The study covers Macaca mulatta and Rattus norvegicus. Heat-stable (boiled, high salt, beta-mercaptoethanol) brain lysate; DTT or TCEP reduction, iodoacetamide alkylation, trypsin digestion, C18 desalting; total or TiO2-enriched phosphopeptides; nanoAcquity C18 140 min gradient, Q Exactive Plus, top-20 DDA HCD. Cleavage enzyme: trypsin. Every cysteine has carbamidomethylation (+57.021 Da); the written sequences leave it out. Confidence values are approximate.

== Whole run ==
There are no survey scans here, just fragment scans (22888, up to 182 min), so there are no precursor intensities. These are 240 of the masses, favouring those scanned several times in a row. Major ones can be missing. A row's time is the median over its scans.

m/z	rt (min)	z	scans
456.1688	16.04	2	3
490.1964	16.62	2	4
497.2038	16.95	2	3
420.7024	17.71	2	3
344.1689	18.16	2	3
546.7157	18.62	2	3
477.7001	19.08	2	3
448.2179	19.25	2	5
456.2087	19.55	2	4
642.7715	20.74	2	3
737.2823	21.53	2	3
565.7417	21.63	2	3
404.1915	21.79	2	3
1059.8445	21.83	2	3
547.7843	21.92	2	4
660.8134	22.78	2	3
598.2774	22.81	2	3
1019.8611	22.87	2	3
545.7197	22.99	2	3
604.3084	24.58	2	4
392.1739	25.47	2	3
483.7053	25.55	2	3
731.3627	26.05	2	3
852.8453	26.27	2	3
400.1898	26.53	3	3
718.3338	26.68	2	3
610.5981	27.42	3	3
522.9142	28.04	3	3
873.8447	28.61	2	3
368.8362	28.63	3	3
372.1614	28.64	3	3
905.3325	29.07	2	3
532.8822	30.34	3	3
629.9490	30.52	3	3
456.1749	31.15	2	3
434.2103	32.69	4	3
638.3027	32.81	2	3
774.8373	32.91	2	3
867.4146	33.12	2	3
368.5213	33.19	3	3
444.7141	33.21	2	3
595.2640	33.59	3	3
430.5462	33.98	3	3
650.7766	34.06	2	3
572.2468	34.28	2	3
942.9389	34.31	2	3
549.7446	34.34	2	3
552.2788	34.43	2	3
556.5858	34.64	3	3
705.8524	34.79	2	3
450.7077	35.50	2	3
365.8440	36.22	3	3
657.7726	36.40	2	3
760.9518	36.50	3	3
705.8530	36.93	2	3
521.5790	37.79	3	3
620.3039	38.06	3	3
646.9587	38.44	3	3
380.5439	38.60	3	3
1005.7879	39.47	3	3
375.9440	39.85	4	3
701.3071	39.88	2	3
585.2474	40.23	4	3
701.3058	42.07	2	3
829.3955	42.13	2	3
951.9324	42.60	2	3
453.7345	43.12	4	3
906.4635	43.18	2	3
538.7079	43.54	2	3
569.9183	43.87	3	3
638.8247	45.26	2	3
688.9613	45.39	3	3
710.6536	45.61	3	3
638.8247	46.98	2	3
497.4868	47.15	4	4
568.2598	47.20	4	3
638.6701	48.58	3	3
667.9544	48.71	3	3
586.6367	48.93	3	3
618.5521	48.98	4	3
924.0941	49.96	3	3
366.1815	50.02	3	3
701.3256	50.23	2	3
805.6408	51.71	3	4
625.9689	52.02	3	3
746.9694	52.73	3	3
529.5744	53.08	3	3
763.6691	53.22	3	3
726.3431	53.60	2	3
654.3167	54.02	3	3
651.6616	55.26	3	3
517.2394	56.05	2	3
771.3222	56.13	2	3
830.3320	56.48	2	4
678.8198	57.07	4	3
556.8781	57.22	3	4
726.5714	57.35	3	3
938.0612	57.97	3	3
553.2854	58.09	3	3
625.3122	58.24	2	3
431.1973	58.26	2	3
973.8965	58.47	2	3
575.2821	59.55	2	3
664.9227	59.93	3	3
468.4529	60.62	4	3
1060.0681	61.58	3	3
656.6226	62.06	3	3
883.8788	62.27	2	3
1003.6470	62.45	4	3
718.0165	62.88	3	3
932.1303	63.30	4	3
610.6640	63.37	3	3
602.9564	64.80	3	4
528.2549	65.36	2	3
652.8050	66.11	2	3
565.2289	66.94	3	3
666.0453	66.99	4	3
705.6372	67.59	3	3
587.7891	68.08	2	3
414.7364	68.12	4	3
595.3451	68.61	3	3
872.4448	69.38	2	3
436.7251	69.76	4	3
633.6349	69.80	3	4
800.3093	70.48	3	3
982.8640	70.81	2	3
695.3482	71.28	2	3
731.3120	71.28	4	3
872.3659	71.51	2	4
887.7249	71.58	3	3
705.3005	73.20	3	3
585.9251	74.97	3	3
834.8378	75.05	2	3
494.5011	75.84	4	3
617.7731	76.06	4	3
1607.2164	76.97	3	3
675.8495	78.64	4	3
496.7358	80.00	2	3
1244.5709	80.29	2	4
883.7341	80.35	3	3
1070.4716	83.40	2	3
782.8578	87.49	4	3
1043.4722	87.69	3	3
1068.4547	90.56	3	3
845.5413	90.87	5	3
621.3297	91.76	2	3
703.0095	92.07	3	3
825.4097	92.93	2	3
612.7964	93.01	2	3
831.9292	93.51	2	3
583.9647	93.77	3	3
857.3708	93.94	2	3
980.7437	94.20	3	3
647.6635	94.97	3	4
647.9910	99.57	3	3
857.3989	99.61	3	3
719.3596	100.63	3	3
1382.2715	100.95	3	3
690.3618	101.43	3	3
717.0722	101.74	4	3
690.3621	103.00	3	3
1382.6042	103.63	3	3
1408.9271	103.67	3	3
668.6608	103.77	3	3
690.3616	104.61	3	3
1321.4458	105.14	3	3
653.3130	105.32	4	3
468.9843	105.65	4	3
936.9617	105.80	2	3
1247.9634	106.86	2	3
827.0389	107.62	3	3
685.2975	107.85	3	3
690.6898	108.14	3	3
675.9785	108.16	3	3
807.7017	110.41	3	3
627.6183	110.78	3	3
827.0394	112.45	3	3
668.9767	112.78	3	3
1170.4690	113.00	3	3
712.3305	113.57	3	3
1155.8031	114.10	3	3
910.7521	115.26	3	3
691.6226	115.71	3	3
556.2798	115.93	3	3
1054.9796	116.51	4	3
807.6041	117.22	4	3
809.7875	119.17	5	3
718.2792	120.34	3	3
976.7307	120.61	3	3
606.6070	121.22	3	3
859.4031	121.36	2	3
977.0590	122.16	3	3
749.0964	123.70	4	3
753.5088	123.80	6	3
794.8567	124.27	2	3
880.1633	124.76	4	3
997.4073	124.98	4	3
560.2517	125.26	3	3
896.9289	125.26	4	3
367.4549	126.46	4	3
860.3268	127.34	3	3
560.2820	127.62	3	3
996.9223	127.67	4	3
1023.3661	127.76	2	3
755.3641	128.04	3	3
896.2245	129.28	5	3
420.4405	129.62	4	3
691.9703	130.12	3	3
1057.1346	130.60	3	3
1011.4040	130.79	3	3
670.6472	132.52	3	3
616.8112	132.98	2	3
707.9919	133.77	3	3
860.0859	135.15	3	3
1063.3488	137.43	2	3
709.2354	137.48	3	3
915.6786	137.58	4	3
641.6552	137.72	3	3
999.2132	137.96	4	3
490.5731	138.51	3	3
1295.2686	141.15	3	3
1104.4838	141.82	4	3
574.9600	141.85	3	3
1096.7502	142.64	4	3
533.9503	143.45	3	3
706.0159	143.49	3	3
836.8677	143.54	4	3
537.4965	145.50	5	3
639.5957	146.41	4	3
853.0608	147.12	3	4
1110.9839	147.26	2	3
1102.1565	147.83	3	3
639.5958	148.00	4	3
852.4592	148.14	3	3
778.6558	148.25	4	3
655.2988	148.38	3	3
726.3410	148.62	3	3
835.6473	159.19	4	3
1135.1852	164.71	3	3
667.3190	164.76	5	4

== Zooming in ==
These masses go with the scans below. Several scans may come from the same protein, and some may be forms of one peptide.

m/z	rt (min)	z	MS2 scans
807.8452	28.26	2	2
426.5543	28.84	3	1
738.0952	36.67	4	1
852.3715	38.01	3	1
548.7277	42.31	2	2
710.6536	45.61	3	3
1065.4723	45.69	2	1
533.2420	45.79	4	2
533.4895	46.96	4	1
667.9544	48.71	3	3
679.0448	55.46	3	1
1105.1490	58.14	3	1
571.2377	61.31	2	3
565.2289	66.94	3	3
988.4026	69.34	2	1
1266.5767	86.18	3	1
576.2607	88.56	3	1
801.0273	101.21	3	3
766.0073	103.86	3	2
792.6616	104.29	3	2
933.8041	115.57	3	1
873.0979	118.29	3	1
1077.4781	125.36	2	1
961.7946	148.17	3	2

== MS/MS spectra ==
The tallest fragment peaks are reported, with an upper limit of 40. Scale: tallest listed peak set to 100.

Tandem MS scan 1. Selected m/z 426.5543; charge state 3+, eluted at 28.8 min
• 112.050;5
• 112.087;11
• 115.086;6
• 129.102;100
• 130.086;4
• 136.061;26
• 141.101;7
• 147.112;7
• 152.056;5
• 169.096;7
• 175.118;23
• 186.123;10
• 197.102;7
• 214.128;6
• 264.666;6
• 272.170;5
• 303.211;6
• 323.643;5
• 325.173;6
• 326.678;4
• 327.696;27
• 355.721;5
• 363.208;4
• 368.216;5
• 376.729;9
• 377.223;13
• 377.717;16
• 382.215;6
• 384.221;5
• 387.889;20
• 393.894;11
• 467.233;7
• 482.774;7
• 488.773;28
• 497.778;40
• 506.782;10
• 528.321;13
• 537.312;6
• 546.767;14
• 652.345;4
Peak annotations:
ion	m/z
imm R-NH3	112.087
b2-NH3	169.096
y1	175.118
b2	186.123
y4^2	264.666
y2	303.211
b7-H3PO4^2	326.678
b4-NH3	382.215
p-H3PO4^3	393.894
y9-H3PO4^2	497.778
y4	528.321
y9^2	546.767
b7-H3PO4	652.345
Ranked matches: {"GKGRPSS[+79.9663]PQKR": "80%", "GKGRPS[+79.9663]SPQKR": "10%"}
The site of the modification is ambiguous.
Source protein: Neurabin-1 (Ppp1r9a, O35867, Rattus norvegicus)

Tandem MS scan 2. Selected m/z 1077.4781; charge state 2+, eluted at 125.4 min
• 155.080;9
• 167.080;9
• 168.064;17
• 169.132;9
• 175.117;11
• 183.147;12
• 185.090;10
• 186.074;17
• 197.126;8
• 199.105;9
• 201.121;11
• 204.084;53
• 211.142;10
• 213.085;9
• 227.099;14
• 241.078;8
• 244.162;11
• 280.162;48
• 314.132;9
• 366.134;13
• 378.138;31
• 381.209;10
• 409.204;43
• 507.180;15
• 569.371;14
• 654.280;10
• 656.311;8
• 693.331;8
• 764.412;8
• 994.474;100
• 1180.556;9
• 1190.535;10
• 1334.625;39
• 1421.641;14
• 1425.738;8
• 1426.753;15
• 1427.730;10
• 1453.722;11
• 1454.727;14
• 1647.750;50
Peak annotations:
ion	m/z
int(PG)	155.080
b2-H3PO4	167.080
int(PL-CO)	183.147
int(SP)	185.090
int(EP-CO)	199.105
y2-NH3	201.121
int(PL)	211.142
int(EP)	227.099
b3-H3PO4	280.162
int(PES)	314.132
b3	378.138
b4-H3PO4	409.204
b4	507.180
int(PESPGW)	654.280
y7	693.331
y10	994.474
y11	1180.556
y13	1334.625
y14	1421.641
y16	1647.750
Ranked matches: {"S[+79.9663]PLEPESPGWPGFGDTTTAK": "90%"}
Source protein: LIM domain and actin-binding protein 1 (Lima1, F1LR10, Rattus norvegicus)

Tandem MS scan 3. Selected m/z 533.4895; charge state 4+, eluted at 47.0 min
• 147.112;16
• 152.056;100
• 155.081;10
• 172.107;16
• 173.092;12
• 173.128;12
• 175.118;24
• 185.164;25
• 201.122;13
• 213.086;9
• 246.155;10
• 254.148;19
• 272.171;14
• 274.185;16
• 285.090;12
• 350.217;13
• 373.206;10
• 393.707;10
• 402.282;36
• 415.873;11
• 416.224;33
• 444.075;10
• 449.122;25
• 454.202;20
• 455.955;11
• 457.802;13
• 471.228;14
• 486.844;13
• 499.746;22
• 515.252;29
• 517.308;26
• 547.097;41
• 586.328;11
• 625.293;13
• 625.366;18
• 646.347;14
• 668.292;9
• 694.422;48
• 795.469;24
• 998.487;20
Peak annotations:
ion	m/z
y1	147.112
a2	185.164
b3	350.217
y7-H3PO4^2	393.707
y3	402.282
y9-H3PO4^2	499.746
y4	517.308
y5	646.347
y9-H3PO4	998.487
Ranked matches: {"VLHAQCHSTPDS[+79.9663]AEDVRK isolated at M+1": "85%", "something unlisted": "15%"}
Source protein: Alpha-2-HS-glycoprotein (Ahsg, P24090, Rattus norvegicus)

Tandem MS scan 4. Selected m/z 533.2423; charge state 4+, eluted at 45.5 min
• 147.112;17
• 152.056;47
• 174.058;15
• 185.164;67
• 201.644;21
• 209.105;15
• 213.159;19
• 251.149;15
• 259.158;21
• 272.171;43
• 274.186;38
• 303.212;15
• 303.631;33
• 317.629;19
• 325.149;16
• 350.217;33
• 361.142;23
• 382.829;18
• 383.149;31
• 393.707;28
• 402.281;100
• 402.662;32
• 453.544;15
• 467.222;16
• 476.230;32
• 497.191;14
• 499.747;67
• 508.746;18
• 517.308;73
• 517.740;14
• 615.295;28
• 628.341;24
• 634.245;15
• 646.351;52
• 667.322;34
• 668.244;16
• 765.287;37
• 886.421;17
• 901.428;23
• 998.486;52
Peak annotations:
ion	m/z
y1	147.112
a2	185.164
y3^2	201.644
b2	213.159
int(LH)	251.149
y4^2	259.158
y2	303.212
b3	350.217
y7-H3PO4^2	393.707
y3	402.281
b8^2	467.222
int(HAQC)	497.191
y9-H3PO4^2	499.747
p-H3PO4^4	508.746
y4	517.308
b9^2	517.740
y5-H2O	628.341
y5	646.351
y8-H3PO4	901.428
y9-H3PO4	998.486
Ranked matches: {"VLHAQCHSTPDS[+79.9663]AEDVRK": "99%"}
Source protein: Alpha-2-HS-glycoprotein (Ahsg, P24090, Rattus norvegicus)

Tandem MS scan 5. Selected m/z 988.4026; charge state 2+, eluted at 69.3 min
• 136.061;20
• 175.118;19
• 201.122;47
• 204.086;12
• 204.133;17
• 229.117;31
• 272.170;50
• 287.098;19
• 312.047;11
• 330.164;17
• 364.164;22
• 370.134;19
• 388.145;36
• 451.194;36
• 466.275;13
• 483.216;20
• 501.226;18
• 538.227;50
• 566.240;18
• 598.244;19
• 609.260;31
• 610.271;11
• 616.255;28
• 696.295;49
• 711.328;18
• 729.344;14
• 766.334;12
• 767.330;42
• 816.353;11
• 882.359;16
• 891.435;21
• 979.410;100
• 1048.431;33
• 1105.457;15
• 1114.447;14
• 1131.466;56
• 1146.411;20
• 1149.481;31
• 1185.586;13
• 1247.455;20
Peak annotations:
ion	m/z
a2	201.122
y2	204.133
b2	229.117
int(GGGD)	287.098
b3	330.164
y3	364.164
y4	451.194
b6-H2O	483.216
b6	501.226
y5	538.227
b7-H2O	598.244
y6	609.260
b7	616.255
y7	696.295
b8-H2O	711.328
b8	729.344
y8	767.330
y9	882.359
y10	979.410
y11-H3PO4	1048.431
y11	1146.411
y12-H3PO4	1149.481
y12	1247.455
Ranked matches: {"DLTGGGDLTS[+79.9663]PDASASSCGK": "99%"}
Source protein: Neurabin-1 (Ppp1r9a, O35867, Rattus norvegicus)

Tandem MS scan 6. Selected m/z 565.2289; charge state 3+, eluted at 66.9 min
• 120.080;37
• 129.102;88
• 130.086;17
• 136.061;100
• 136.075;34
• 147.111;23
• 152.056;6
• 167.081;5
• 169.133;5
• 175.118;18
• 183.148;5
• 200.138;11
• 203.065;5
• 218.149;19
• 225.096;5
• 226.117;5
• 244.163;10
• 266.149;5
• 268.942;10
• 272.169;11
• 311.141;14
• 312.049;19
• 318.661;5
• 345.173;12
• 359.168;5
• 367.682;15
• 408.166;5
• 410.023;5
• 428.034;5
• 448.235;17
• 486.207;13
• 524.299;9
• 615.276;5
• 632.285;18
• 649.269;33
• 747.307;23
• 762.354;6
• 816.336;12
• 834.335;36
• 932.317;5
Peak annotations:
ion	m/z
imm F	120.080
y1-H2O	129.102
y1-NH3	130.086
imm Y	136.075
y1	147.111
y2-H2O	200.138
int(SD)	203.065
y2	218.149
int(SH)	225.096
y4	448.235
b4	486.207
y6-H3PO4	632.285
b5	649.269
y7-H3PO4	747.307
b6	762.354
y8-H3PO4	834.335
y8	932.317
Ranked matches: {"FSHNYLSDS[+79.9663]DTEAK": "95%"}
Source protein: Unconventional myosin-XVIIIa (Myo18a, D3ZFD0, Rattus norvegicus)

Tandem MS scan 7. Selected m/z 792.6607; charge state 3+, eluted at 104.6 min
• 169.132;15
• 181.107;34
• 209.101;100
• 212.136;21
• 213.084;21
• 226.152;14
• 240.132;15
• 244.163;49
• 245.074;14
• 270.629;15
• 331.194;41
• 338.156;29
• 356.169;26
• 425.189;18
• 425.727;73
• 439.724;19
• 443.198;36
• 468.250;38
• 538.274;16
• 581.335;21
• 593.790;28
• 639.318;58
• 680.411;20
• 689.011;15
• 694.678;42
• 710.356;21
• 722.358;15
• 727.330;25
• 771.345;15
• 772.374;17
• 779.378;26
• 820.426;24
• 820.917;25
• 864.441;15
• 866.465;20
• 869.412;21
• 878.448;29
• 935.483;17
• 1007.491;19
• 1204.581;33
Peak annotations:
ion	m/z
a2	181.107
b2	209.101
y2-H2O	226.152
y2	244.163
b5^2	270.629
y3	331.194
b3-H2O	338.156
b3	356.169
b4-H2O	425.189
b9-H3PO4^2	439.724
b4	443.198
y4	468.250
y5	581.335
b6	639.318
b7	710.356
b8-H3PO4	779.378
y8	866.465
b9-H3PO4	878.448
y9-H3PO4	935.483
b10-H3PO4	1007.491
Ranked matches: {"HAFSPVAS[+79.9663]VES[+79.9663]AS[+79.9663]GEVLHSPK": "98%"}
Source protein: Alpha-2-HS-glycoprotein (Ahsg, P24090, Rattus norvegicus)

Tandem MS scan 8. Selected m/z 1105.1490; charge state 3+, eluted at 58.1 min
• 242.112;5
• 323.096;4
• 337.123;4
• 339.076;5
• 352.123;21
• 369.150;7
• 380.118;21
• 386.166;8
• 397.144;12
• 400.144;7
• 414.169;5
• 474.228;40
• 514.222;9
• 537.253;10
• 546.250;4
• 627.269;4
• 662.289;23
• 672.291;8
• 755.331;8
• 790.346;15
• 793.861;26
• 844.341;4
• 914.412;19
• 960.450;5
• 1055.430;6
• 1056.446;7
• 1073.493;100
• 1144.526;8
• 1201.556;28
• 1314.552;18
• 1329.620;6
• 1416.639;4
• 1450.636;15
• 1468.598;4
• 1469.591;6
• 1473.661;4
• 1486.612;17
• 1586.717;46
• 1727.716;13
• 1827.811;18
Peak annotations:
ion	m/z
b5-NH3	397.144
b5	414.169
y6	662.289
y7	790.346
y9	960.450
y31^2	1450.636
b33-NH3^2	1468.598
Ranked matches: {"GNNGAPGNDGAKGDTGAPGAPGS[+79.9663]QGAPGLQGM[+15.9949]PGER": "45%", "GNNGAPGNDGAKGDT[+79.9663]GAPGAPGSQGAPGLQGM[+15.9949]PGER": "10%", "GNNGAPGNDGAKGDT[+79.9663]GAPGAPGSQGAPGLQGMP[+15.9949]GER": "5%", "something unlisted": "40%"}
The site of the modification is ambiguous.
Source protein: Collagen alpha-1(I) chain (Col1a1, P02454, Rattus norvegicus), if the peptide is right

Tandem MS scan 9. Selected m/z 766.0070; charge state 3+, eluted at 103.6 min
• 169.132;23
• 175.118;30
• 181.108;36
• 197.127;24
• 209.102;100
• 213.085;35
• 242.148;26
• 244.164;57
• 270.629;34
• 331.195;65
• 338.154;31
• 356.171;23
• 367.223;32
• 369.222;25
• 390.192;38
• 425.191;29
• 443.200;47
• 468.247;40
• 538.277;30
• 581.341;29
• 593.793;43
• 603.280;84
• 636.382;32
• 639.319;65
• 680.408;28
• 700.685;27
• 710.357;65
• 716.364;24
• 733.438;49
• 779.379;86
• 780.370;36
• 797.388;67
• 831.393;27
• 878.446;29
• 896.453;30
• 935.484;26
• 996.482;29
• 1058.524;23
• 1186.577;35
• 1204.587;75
Compared with scan 7, the neutral mass is about 79.96 Da lighter. The peaks in common include scan 7's b3, b4, b5^2, b6, b7, y2, y3 and y5.
Peak annotations:
ion	m/z
int(PV-CO)	169.132
a2	181.108
int(PV)	197.127
b2	209.102
y2	244.164
b5^2	270.629
y3	331.195
b3-H2O	338.154
b3	356.171
b8-H2O^2	390.192
b4-H2O	425.191
b4	443.200
y9-H3PO4^2	468.247
y5	581.341
b6	639.319
y6	680.408
b7	710.357
b8-H2O	779.379
b8	797.388
b9-H2O	878.446
b9	896.453
y9-H3PO4	935.484
Ranked matches: {"HAFSPVASVES[+79.9663]AS[+79.9663]GEVLHSPK": "98%"}
Source protein: Alpha-2-HS-glycoprotein (Ahsg, P24090, Rattus norvegicus)

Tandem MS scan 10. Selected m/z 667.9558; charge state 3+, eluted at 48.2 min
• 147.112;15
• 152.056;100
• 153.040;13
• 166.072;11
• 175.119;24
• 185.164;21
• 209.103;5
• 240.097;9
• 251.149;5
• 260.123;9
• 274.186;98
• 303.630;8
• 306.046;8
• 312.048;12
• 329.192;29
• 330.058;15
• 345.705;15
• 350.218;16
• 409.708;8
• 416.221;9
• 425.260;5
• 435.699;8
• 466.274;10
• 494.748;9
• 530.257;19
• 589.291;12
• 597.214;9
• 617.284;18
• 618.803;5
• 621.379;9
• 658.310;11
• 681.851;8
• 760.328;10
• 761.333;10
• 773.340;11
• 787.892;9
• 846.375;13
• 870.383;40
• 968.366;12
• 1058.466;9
Relative to scan 4, the neutral mass is about 128.09 Da lighter. Recurring here: scan 4's b3. Shifted by that mass: scan 4's y2 to 175.119 (y1 here), y3 to 274.186 (y2 here).
Peak annotations:
ion	m/z
y1	175.119
a2	185.164
int(HA)	209.103
int(LH)	251.149
y2	274.186
b3	350.218
y8-H3PO4^2	435.699
y5	589.291
y6-H3PO4	658.310
y7-H3PO4	773.340
y8-H3PO4	870.383
y8	968.366
y10-H3PO4	1058.466
Ranked matches: {"VLHAQCHSTPDS[+79.9663]AEDVR": "99%"}
Source protein: Alpha-2-HS-glycoprotein (Ahsg, P24090, Rattus norvegicus)

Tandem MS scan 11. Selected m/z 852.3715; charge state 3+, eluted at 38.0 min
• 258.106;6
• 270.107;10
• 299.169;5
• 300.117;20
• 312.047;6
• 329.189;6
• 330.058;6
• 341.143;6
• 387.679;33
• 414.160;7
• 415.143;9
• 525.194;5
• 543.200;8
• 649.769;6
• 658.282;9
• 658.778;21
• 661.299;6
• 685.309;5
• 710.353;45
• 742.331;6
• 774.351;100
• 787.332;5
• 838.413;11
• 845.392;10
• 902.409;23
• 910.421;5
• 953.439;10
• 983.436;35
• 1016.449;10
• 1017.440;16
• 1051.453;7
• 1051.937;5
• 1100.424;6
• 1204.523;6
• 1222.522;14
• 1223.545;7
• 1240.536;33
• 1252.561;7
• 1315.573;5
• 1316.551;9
Peak annotations:
ion	m/z
int(P[+15.9949]GS)	258.106
int(GEP[+15.9949])	300.117
y3	329.189
y7^2	387.679
int(P[+15.9949]GEN)	414.160
y13-NH3^2	649.769
y13^2	658.282
y6	661.299
y7-CH4SO	710.353
y7	774.351
y9-CH4SO	838.413
y8	845.392
y9	902.409
b11	983.436
y10	1016.449
b14-H2O	1222.522
b14	1240.536
y13	1315.573
Ranked matches: {"GDTGP[+15.9949]AGPKGEP[+15.9949]GSP[+15.9949]GENGAP[+15.9949]GQM[+15.9949]GPR": "20%", "GDTGPAGP[+15.9949]KGEP[+15.9949]GSP[+15.9949]GENGAP[+15.9949]GQM[+15.9949]GPR": "15%", "something unlisted": "65%"}
The site of the modification is ambiguous.
Source protein: Collagen alpha-1(I) chain (Col1a1, P02454, Rattus norvegicus), if the peptide is right

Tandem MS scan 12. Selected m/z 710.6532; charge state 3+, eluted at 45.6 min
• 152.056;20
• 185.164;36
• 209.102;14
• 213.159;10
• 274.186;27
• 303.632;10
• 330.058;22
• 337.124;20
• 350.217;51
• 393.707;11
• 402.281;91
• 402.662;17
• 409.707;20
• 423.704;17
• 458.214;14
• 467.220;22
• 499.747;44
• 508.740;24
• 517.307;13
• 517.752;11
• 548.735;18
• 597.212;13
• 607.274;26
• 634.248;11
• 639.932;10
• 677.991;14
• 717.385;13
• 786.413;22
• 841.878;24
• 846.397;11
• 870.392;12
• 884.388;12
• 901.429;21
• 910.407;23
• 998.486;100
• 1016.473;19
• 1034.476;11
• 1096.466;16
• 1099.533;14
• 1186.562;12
The same neutral mass as scan 4, at another charge and at about the same time. The peaks in common include scan 4's b2, b3, b8^2, y3 and y4.
Peak annotations:
ion	m/z
a2	185.164
int(HA)	209.102
b2	213.159
b3	350.217
y7-H3PO4^2	393.707
y3	402.281
b7^2	423.704
b8-H2O^2	458.214
b8^2	467.220
y9-H3PO4^2	499.747
b9-H2O^2	508.740
y4	517.307
y9^2	548.735
y16^3	639.932
p-H3PO4^3	677.991
y6	717.385
y7-H3PO4	786.413
y15-H3PO4^2	841.878
b7	846.397
y7	884.388
y8-H3PO4	901.429
y16-H3PO4^2	910.407
y9-H3PO4	998.486
b9-H2O	1016.473
b9	1034.476
y9	1096.466
y10-H3PO4	1099.533
y11-H3PO4	1186.562
Ranked matches: {"VLHAQCHSTPDS[+79.9663]AEDVRK": "99%"}
Source protein: Alpha-2-HS-glycoprotein (Ahsg, P24090, Rattus norvegicus)

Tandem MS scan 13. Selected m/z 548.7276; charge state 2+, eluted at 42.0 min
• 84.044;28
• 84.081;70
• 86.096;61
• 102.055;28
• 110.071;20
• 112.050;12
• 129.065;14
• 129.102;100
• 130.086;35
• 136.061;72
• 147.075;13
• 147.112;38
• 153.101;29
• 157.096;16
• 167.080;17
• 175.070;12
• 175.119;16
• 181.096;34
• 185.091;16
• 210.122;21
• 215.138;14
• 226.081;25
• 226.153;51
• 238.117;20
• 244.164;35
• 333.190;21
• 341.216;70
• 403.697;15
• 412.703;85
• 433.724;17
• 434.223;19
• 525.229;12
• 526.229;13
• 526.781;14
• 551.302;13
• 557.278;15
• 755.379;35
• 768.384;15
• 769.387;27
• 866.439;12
Peak annotations:
ion	m/z
imm K-NH3	84.081
imm H	110.071
y1-H2O	129.102
y1-NH3	130.086
a2	147.075
y1	147.112
b2	175.070
y2	333.190
y7-H3PO4^2	412.703
y4	557.278
y6	755.379
Ranked matches: {"SSS[+79.9663]PTSHWK": "98%"}
Source protein: Unconventional myosin-XVIIIa (Myo18a, D3ZFD0, Rattus norvegicus)

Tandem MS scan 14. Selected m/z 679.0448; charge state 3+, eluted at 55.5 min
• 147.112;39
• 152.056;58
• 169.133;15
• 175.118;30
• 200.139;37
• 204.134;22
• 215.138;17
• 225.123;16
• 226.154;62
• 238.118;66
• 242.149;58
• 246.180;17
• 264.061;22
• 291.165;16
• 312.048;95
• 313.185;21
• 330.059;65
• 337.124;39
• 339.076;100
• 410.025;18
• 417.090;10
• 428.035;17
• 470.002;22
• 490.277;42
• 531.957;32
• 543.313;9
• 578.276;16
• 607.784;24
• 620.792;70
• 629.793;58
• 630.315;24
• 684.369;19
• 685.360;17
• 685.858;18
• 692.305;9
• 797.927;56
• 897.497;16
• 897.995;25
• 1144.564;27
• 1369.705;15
Peak annotations:
ion	m/z
y1	147.112
y2	204.134
b2-NH3	225.123
b2	242.149
y3	291.165
b3	313.185
y6	578.276
y13^2	685.360
y13^2 13C	685.858
y15^2	797.927
y17^2	897.497
y17^2 13C	897.995
y11	1144.564
y13	1369.705
Ranked matches: {"IQAKPKPKPNQNLSEASGK": "90%"}
Source protein: N-deacetylase and N-sulfotransferase 1 (NDST1, F6PL92, Macaca mulatta)

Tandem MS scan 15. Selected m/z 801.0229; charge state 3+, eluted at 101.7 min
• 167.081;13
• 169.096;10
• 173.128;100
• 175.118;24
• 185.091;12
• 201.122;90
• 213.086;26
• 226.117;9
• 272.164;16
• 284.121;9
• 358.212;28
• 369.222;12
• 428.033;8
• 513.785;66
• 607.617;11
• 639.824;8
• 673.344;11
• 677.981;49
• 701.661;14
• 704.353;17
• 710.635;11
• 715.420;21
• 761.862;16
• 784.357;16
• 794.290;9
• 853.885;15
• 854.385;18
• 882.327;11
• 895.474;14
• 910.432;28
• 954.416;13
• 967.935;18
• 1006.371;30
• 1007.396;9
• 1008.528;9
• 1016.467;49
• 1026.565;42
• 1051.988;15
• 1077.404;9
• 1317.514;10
Peak annotations:
ion	m/z
int(AP)	169.096
a2	173.128
y1	175.118
int(PD-CO)	185.091
b2	201.122
int(PD)	213.086
int(APD)	284.121
y6^2	358.212
y9^2	513.785
y11^2	639.824
y12^2	704.353
y18^3	710.635
y6	715.420
y13^2	761.862
y15-H3PO4^2	853.885
y15-H3PO4^2 13C	854.385
y16-H3PO4^2	910.432
y17-H3PO4^2	967.935
b19-H3PO4^2	1016.467
y9	1026.565
y19-H3PO4^2	1051.988
Ranked matches: {"SLAPDLS[+79.9663]DDEHDPVDSISRPR": "90%"}
Source protein: Unconventional myosin-XVIIIa (Myo18a, D3ZFD0, Rattus norvegicus)

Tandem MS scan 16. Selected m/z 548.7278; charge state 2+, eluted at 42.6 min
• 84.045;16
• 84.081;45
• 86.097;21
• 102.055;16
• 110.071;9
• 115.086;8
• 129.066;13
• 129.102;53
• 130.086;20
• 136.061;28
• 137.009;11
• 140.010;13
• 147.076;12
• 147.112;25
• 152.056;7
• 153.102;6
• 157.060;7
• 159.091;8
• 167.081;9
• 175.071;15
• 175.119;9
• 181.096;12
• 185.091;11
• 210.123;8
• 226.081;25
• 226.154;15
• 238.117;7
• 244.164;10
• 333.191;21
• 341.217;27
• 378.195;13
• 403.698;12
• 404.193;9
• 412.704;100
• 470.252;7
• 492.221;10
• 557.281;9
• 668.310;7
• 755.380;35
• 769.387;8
Same precursor as scan 13. The peaks in common include that scan's b2, y1, y2, y4 and y6.
Peak annotations:
ion	m/z
imm K-NH3	84.081
imm H	110.071
y1-H2O	129.102
y1-NH3	130.086
a2	147.076
y1	147.112
b2-H2O	157.060
imm W	159.091
b2	175.071
y2	333.191
y6^2	378.195
y7-H3PO4^2	412.704
y3	470.252
y4	557.281
y6	755.380
Ranked matches: {"SSS[+79.9663]PTSHWK": "98%"}
Source protein: Unconventional myosin-XVIIIa (Myo18a, D3ZFD0, Rattus norvegicus)

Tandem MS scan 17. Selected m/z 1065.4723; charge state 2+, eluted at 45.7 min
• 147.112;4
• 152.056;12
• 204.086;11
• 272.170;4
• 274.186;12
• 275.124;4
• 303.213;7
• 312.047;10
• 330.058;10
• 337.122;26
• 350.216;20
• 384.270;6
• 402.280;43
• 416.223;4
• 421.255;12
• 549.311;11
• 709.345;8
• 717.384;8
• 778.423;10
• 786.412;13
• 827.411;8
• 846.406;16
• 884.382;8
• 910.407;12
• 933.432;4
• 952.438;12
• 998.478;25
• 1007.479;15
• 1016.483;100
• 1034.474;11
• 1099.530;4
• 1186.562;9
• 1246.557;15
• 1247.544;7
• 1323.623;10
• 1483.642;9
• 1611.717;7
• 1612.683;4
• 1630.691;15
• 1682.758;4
The same neutral mass as scan 12, in a different charge state and at about the same time. Recurring here: scan 12's b3, b7, b9, y3, y6 and y7.
Peak annotations:
ion	m/z
y1	147.112
y2	303.213
b3	350.216
y3-H2O	384.270
y3	402.280
b4	421.255
b5	549.311
b6	709.345
y6	717.384
y7-H3PO4	786.412
b7	846.406
y7	884.382
y16-H3PO4^2	910.407
b8	933.432
y9-H3PO4	998.478
p-H3PO4^2	1016.483
b9	1034.474
y10-H3PO4	1099.530
y11-H3PO4	1186.562
b11	1246.557
y12-H3PO4	1323.623
y13-H3PO4	1483.642
y14-H3PO4	1611.717
b15-H3PO4	1630.691
y15-H3PO4	1682.758
Ranked matches: {"VLHAQCHSTPDS[+79.9663]AEDVRK": "99%"}
Source protein: Alpha-2-HS-glycoprotein (Ahsg, P24090, Rattus norvegicus)

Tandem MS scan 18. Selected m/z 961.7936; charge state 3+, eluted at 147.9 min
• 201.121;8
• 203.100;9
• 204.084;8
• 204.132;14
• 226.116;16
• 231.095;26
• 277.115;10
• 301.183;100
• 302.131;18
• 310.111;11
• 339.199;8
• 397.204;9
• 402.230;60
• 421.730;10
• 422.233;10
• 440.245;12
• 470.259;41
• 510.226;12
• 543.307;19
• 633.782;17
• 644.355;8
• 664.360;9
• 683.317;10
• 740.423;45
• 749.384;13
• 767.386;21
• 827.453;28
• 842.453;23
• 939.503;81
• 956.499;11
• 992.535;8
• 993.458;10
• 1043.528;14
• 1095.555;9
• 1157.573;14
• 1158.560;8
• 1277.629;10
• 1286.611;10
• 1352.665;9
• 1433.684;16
Peak annotations:
ion	m/z
int(TV)	201.121
a2	203.100
y2	204.132
int(PGA)	226.116
b2	231.095
int(FE)	277.115
y3	301.183
b3	302.131
int(PGAI)	339.199
y4	402.230
int(PGAIT)	440.245
y8	740.423
b8-H3PO4	767.386
y9	827.453
y10	956.499
y11	1043.528
b11-H3PO4	1095.555
y12	1157.573
y13	1286.611
y14	1433.684
Ranked matches: {"TEAVS[+79.9663]PTVSQLSAVFENSESPGAITPGK": "85%", "TEAVSPT[+79.9663]VSQLSAVFENSESPGAITPGK": "5%"}
The site of the modification is ambiguous.
Source protein: Neurabin-1 (Ppp1r9a, O35867, Rattus norvegicus)

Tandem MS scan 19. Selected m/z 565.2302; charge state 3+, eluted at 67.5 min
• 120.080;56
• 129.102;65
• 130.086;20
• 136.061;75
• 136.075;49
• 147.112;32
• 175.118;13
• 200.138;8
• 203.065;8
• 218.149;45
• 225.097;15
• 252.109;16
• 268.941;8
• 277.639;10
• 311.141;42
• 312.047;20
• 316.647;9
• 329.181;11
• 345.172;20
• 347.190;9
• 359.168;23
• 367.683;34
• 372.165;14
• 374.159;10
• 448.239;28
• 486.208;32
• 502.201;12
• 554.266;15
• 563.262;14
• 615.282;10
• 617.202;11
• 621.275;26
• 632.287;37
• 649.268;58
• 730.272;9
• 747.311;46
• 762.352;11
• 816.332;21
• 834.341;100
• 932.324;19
The same precursor as scan 6. Shared peaks include that scan's b4, b5, b6, y1, y2, y4 and y8.
Peak annotations:
ion	m/z
imm F	120.080
y1-H2O	129.102
y1-NH3	130.086
imm Y	136.075
y1	147.112
y2-H2O	200.138
int(SD)	203.065
y2	218.149
int(SH)	225.097
int(HN)	252.109
y6-H3PO4^2	316.647
y3-H2O	329.181
y3	347.190
b3	372.165
y7-H3PO4^2	374.159
y4	448.239
b4	486.208
int(SHNY)	502.201
y5	563.262
a5	621.275
y6-H3PO4	632.287
b5	649.268
y7-H3PO4	747.311
b6	762.352
y8-H3PO4	834.341
y8	932.324
Ranked matches: {"FSHNYLSDS[+79.9663]DTEAK": "99%"}
Source protein: Unconventional myosin-XVIIIa (Myo18a, D3ZFD0, Rattus norvegicus)

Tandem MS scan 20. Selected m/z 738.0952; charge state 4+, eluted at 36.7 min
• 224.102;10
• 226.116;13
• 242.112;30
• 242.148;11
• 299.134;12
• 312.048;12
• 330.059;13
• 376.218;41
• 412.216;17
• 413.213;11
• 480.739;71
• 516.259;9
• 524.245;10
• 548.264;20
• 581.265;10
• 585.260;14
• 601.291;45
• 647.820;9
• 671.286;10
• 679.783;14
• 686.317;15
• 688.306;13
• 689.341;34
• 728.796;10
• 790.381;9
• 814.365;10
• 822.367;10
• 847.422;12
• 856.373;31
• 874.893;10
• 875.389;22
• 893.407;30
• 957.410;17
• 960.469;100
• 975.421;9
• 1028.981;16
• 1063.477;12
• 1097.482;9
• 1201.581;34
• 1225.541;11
Peak annotations:
ion	m/z
b3-H2O	224.102
int(PQ)	226.116
b3	242.112
int(P[+15.9949]K)	242.148
b4	299.134
y4	376.218
int(P[+15.9949]GP[+15.9949]K)	412.216
int(P[+15.9949]KGN)	413.213
y10^2	480.739
y11^2	516.259
b6	524.245
y6	548.264
b7	581.265
int(P[+15.9949]GNKGD)	585.260
y13^2	601.291
y22^3	686.317
y18-H2O^2	814.365
b10	822.367
y9	847.422
b20^2	874.893
b11-H2O	875.389
b11	893.407
y10	960.469
y22^2	1028.981
b13	1063.477
y13	1201.581
Ranked matches: {"GPSGPQGPSGAP[+15.9949]GP[+15.9949]KGNSGEP[+15.9949]GAP[+15.9949]GNKGDTGAK": "35%", "something unlisted": "65%"}
Source protein: Collagen alpha-1(I) chain (Col1a1, P02454, Rattus norvegicus), if the peptide is right

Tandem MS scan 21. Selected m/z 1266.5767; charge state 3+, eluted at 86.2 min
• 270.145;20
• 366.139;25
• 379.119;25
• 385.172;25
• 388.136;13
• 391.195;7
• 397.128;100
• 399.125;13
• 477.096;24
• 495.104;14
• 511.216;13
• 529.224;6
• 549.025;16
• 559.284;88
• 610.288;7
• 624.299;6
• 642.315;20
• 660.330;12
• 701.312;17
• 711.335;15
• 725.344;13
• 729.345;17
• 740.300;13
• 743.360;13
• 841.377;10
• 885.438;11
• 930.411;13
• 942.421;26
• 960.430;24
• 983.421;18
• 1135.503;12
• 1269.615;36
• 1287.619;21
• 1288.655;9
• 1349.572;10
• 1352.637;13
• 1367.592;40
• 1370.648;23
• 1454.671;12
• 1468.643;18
Peak annotations:
ion	m/z
int(ATP)	270.145
int(PATD)	385.172
y3	391.195
int(PATDGS)	529.224
y5	559.284
b8	701.312
y6	740.300
b10-H2O	841.377
y9-H3PO4	885.438
b11-H2O	942.421
b11	960.430
y9	983.421
y13-H3PO4	1269.615
y13-H2O	1349.572
y13	1367.592
y14-H3PO4	1370.648
y14	1468.643
Ranked matches: {"SATPATDGSATPATDGSVTPATDGSITPATDGSVT[+79.9663]PATDR": "55%", "something unlisted": "45%"}
Source protein: CaM kinase-like vesicle-associated protein (CAMKV, H9FZN0, Macaca mulatta), if the peptide is right

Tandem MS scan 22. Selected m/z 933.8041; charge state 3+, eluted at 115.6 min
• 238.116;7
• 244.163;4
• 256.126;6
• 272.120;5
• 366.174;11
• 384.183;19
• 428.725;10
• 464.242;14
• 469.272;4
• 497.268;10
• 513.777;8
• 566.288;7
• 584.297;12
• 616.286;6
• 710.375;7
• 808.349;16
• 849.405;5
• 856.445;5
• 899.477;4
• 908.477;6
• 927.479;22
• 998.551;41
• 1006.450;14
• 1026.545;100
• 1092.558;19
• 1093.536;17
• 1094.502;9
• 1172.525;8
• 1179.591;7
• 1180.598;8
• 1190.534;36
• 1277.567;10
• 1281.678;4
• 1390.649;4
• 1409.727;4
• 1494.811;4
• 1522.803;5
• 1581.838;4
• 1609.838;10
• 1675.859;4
Peak annotations: -
Ranked matches: unidentified

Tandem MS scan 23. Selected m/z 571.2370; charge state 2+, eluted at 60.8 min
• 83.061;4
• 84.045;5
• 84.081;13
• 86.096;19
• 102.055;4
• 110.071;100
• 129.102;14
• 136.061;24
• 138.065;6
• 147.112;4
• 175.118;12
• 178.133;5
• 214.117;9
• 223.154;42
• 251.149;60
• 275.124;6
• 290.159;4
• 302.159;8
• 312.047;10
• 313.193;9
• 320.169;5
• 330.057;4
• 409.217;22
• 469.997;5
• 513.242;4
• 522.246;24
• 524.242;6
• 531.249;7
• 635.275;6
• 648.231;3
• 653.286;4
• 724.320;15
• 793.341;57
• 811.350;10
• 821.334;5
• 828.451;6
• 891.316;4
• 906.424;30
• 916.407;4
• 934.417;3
Peak annotations:
ion	m/z
imm E-H2O	84.045
imm L/I	86.096
imm E	102.055
imm H	110.071
y1	175.118
a2	223.154
b2	251.149
b3-H3PO4	320.169
y3	409.217
p-H3PO4^2	522.246
y4	524.242
b6-H3PO4	635.275
y5	653.286
y6	724.320
y7-H3PO4	793.341
y7	891.316
y8-H3PO4	906.424
Ranked matches: {"HLS[+79.9663]AEDFSR": "99%"}
Source protein: Dematin (DMTN, I0FPW9, Macaca mulatta)

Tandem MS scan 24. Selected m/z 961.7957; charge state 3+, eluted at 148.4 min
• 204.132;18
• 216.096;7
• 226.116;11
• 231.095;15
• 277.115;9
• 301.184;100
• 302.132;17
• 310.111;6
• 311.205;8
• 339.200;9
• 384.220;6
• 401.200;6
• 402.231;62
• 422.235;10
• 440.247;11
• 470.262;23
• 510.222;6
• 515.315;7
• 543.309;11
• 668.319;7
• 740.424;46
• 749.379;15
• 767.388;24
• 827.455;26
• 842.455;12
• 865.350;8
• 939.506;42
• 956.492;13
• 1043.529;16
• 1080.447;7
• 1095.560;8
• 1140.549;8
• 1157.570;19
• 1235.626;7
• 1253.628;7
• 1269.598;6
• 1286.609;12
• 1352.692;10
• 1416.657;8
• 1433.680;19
The same precursor as scan 18. Shared peaks include that scan's y4, y8, y9, y10, y11, y12, y13 and y14.
Peak annotations:
ion	m/z
y2	204.132
int(SQ)	216.096
int(PGA)	226.116
b2	231.095
int(FE)	277.115
y3	301.184
b3	302.132
int(PGAI)	339.200
y4-H2O	384.220
b4	401.200
y4	402.231
int(PGAIT)	440.247
y5	515.315
b7-H3PO4	668.319
y8	740.424
b8-H3PO4	767.388
y9	827.455
y10	956.492
y11	1043.529
b10	1080.447
b11-H3PO4	1095.560
y12-NH3	1140.549
y12	1157.570
b13-H3PO4	1253.628
y13	1286.609
b14-H3PO4	1352.692
y14-NH3	1416.657
y14	1433.680
Ranked matches: {"TEAVS[+79.9663]PTVSQLSAVFENSESPGAITPGK": "90%", "TEAVSPT[+79.9663]VSQLSAVFENSESPGAITPGK": "5%"}
The site of the modification is ambiguous.
Source protein: Neurabin-1 (Ppp1r9a, O35867, Rattus norvegicus)

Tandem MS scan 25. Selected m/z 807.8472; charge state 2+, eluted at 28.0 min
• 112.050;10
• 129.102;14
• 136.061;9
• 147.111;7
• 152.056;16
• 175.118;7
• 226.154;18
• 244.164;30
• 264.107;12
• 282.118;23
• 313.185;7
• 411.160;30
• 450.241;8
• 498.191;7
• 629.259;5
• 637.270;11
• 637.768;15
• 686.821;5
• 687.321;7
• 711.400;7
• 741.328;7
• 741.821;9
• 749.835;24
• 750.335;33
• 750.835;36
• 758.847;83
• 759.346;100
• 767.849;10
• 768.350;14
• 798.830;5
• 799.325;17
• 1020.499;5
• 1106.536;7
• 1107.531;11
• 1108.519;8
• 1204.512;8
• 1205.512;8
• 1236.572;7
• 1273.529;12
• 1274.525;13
Peak annotations:
ion	m/z
y1-H2O	129.102
y1	147.111
y2-H2O	226.154
y2	244.164
b3-H2O	264.107
b3	282.118
y3-H3PO4	313.185
b4	411.160
y4-H3PO4	450.241
b5	498.191
b12-H3PO4^2	637.270
b12-H3PO4^2 13C	637.768
y12-H3PO4^2	686.821
y12-H3PO4^2 13C	687.321
p-H3PO4^2	758.847
p-H3PO4^2 13C	759.346
p-H2O^2	798.830
p-NH3^2	799.325
y10-H3PO4	1106.536
b11	1204.512
b11 13C	1205.512
b12-H3PO4	1273.529
b12-H3PO4 13C	1274.525
Ranked matches: {"SGHESGQNNRHS[+79.9663]PK": "75%", "SGHES[+79.9663]GQNNRHSPK": "15%"}
The site of the modification is ambiguous.
Source protein: Neurabin-1 (Ppp1r9a, O35867, Rattus norvegicus)

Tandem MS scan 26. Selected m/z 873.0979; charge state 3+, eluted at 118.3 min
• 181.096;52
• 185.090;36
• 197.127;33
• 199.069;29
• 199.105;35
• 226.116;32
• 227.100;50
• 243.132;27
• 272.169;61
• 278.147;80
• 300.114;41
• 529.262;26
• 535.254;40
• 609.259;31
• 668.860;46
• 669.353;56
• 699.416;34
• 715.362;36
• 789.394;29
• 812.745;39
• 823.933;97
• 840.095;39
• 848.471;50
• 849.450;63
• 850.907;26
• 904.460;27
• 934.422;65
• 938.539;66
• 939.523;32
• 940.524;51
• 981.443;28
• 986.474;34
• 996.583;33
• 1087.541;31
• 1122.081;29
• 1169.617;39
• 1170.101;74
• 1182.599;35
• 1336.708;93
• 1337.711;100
Peak annotations:
ion	m/z
b2-H3PO4	181.096
b3-H3PO4	278.147
b10-H3PO4^2	535.254
y12^2	668.860
p-H3PO4^3	840.095
y9	996.583
b20-H3PO4^2	1087.541
y21^2	1169.617
b11-H3PO4	1182.599
y12	1336.708
y12 13C	1337.711
Ranked matches: {"T[+79.9663]PPASLYHGYLPENGVLRPEPTK isolated at M+1": "35%", "TPPASLY[+79.9663]HGYLPEN[+0.9840]GVLRPEPTK": "15%", "TPPAS[+79.9663]LYHGYLPENGVLRPEPTK isolated at M+1": "5%", "something unlisted": "45%"}
Source protein: N-deacetylase and N-sulfotransferase 1 (NDST1, F6PL92, Macaca mulatta), if the peptide is right

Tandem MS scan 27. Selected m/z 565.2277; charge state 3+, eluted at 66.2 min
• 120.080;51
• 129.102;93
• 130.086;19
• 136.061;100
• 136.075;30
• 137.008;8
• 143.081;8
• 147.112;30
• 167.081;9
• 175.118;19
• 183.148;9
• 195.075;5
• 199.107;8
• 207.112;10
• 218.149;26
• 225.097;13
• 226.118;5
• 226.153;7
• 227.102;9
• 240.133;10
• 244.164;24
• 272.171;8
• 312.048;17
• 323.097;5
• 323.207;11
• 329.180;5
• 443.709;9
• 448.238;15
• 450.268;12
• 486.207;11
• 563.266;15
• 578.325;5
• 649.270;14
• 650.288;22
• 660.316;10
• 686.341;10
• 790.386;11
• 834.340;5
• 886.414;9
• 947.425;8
The same precursor as scan 6. A modification may sit on another residue here, which would move the fragments between the two sites. Recurring here: that scan's b4, b5, y1, y2 and y4.
Peak annotations:
ion	m/z
imm F	120.080
y1-H2O	129.102
y1-NH3	130.086
imm Y	136.075
y1	147.112
a2	207.112
y2	218.149
y3-H2O	329.180
y4	448.238
b4	486.207
y5	563.266
b5	649.270
y8-H3PO4	834.340
y9-H3PO4	947.425
Ranked matches: {"FSHNYLS[+79.9663]DSDTEAK": "95%"}
Source protein: Unconventional myosin-XVIIIa (Myo18a, D3ZFD0, Rattus norvegicus)

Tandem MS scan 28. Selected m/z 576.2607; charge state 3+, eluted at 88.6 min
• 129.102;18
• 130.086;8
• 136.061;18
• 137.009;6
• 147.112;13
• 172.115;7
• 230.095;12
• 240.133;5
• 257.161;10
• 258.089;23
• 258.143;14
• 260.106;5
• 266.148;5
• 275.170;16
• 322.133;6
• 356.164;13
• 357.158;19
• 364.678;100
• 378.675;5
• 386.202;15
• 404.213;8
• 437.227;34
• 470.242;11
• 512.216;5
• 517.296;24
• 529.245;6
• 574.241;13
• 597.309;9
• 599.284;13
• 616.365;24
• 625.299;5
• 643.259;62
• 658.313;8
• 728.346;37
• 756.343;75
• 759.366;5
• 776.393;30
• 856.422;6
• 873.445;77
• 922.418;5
Peak annotations:
ion	m/z
y1-H2O	129.102
y1-NH3	130.086
y1	147.112
int(PC-CO)	230.095
y2-H2O	257.161
int(PC)	258.089
y2-NH3	258.143
int(CV)	260.106
y2	275.170
b6-H3PO4^2	322.133
int(PCV)	357.158
b7-H3PO4^2	378.675
y3-H2O	386.202
y3	404.213
y7^2	437.227
int(LPCV)	470.242
y4	517.296
b5	574.241
int(PCVLE)	599.284
y5	616.365
b6-H3PO4	643.259
b7-H3PO4	756.343
y6-NH3	759.366
y6	776.393
y7-NH3	856.422
y7	873.445
Ranked matches: {"MDRGNS[+79.9663]LPCVLEQK": "99%"}
Source protein: Dematin (DMTN, I0FPW9, Macaca mulatta)

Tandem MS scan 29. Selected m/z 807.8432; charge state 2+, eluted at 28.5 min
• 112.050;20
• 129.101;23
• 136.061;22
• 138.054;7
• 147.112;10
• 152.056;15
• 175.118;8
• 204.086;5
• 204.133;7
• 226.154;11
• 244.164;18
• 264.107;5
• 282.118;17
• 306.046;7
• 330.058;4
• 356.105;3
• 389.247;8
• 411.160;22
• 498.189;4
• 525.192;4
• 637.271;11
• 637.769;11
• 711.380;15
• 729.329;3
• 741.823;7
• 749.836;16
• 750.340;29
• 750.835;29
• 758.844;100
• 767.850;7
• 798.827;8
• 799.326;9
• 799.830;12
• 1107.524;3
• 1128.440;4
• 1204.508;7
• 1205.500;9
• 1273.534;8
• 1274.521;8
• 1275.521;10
Peak annotations:
ion	m/z
y1-H2O	129.101
y1	147.112
y2-H2O	226.154
y2	244.164
b3-H2O	264.107
b3	282.118
b4	411.160
b5	498.189
b12-H3PO4^2	637.271
b12-H3PO4^2 13C	637.769
p-H3PO4^2	758.844
p-H2O^2	798.827
p-NH3^2	799.326
p-NH3^2 13C	799.830
b11	1204.508
b12-H3PO4	1273.534
Ranked matches: {"SGHESGQNNRHS[+79.9663]PK": "80%", "SGHES[+79.9663]GQNNRHSPK": "10%"}
The site of the modification is ambiguous.
Source protein: Neurabin-1 (Ppp1r9a, O35867, Rattus norvegicus)

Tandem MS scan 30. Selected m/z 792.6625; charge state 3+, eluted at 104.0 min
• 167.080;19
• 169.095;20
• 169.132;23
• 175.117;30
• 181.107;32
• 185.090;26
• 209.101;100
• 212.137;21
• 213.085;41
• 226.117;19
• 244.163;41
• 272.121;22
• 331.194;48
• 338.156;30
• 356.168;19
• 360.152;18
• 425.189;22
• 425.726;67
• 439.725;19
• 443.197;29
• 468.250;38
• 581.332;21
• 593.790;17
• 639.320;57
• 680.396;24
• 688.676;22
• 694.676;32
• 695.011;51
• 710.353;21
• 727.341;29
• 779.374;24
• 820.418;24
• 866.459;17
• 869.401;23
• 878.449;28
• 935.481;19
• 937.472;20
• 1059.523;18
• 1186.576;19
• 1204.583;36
The same precursor as scan 7. Recurring here: scan 7's b4, b6, b7, y2, y3, y4, y5 and y8.
Peak annotations:
ion	m/z
int(SP-H2O)	167.080
a2	181.107
int(SP)	185.090
b2	209.101
y4-NH3^2	226.117
y2	244.163
y3	331.194
b3-H2O	338.156
b3	356.168
b4-H2O	425.189
b9-H3PO4^2	439.725
b4	443.197
y4	468.250
y5	581.332
b6	639.320
y6	680.396
b7	710.353
b8-H3PO4	779.374
y8	866.459
b9-H3PO4	878.449
y9-H3PO4	935.481
Ranked matches: {"HAFSPVAS[+79.9663]VES[+79.9663]AS[+79.9663]GEVLHSPK": "98%"}
Source protein: Alpha-2-HS-glycoprotein (Ahsg, P24090, Rattus norvegicus)

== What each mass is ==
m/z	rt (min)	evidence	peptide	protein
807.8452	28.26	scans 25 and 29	SGHESGQNNRHS[+79.9663]PK (site uncertain)	Ppp1r9a
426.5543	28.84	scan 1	GKGRPSS[+79.9663]PQKR (site uncertain)	Ppp1r9a
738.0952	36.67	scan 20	GPSGPQGPSGAP[+15.9949]GP[+15.9949]KGNSGEP[+15.9949]GAP[+15.9949]GNKGDTGAK (only a guess)	Col1a1, if the peptide is right
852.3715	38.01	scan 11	GDTGP[+15.9949]AGPKGEP[+15.9949]GSP[+15.9949]GENGAP[+15.9949]GQM[+15.9949]GPR (only a guess)	Col1a1, if the peptide is right
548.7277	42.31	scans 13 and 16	SSS[+79.9663]PTSHWK	Myo18a
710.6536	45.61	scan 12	VLHAQCHSTPDS[+79.9663]AEDVRK	Ahsg
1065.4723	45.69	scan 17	VLHAQCHSTPDS[+79.9663]AEDVRK	Ahsg
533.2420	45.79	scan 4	VLHAQCHSTPDS[+79.9663]AEDVRK	Ahsg
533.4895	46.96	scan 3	VLHAQCHSTPDS[+79.9663]AEDVRK isolated at M+1	Ahsg
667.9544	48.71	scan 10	VLHAQCHSTPDS[+79.9663]AEDVR	Ahsg
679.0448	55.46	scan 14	IQAKPKPKPNQNLSEASGK	NDST1
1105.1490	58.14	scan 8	GNNGAPGNDGAKGDTGAPGAPGS[+79.9663]QGAPGLQGM[+15.9949]PGER (only a guess)	Col1a1, if the peptide is right
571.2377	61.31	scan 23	HLS[+79.9663]AEDFSR	DMTN
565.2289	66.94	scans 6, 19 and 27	FSHNYLSDS[+79.9663]DTEAK	Myo18a
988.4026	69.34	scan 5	DLTGGGDLTS[+79.9663]PDASASSCGK	Ppp1r9a
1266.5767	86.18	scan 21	SATPATDGSATPATDGSVTPATDGSITPATDGSVT[+79.9663]PATDR (uncertain)	CAMKV, if the peptide is right
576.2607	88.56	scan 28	MDRGNS[+79.9663]LPCVLEQK	DMTN
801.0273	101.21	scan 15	SLAPDLS[+79.9663]DDEHDPVDSISRPR	Myo18a
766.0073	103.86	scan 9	HAFSPVASVES[+79.9663]AS[+79.9663]GEVLHSPK	Ahsg
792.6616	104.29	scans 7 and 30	HAFSPVAS[+79.9663]VES[+79.9663]AS[+79.9663]GEVLHSPK	Ahsg
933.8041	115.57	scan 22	unlabelled	-
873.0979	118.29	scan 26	T[+79.9663]PPASLYHGYLPENGVLRPEPTK isolated at M+1 (only a guess)	NDST1, if the peptide is right
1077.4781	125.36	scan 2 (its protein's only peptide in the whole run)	S[+79.9663]PLEPESPGWPGFGDTTTAK	Lima1 (rests on one peptide)
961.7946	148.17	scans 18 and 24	TEAVS[+79.9663]PTVSQLSAVFENSESPGAITPGK (site uncertain)	Ppp1r9a

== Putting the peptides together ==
- Scans 1, 5, 18, 24, 25 and 29: 4 peptides of Neurabin-1 (Ppp1r9a, O35867, Rattus norvegicus). These scans cover residues 89-99, 149-162, 195-222 and 363-382 of its 1095 residues.
- Scans 3, 4, 7, 9, 10, 12, 17 and 30: 3 peptides of Alpha-2-HS-glycoprotein (Ahsg, P24090, Rattus norvegicus). These scans cover residues 127-144 and 306-326 of its 352 residues.
- Scans 6, 13, 15, 16, 19 and 27: 3 peptides of Unconventional myosin-XVIIIa (Myo18a, D3ZFD0, Rattus norvegicus). These scans cover residues 1995-2038 of its 2044 residues.
- Scans 23 and 28: 2 peptides of Dematin (DMTN, I0FPW9, Macaca mulatta). These scans cover residues 328-341 and 370-378 of its 405 residues.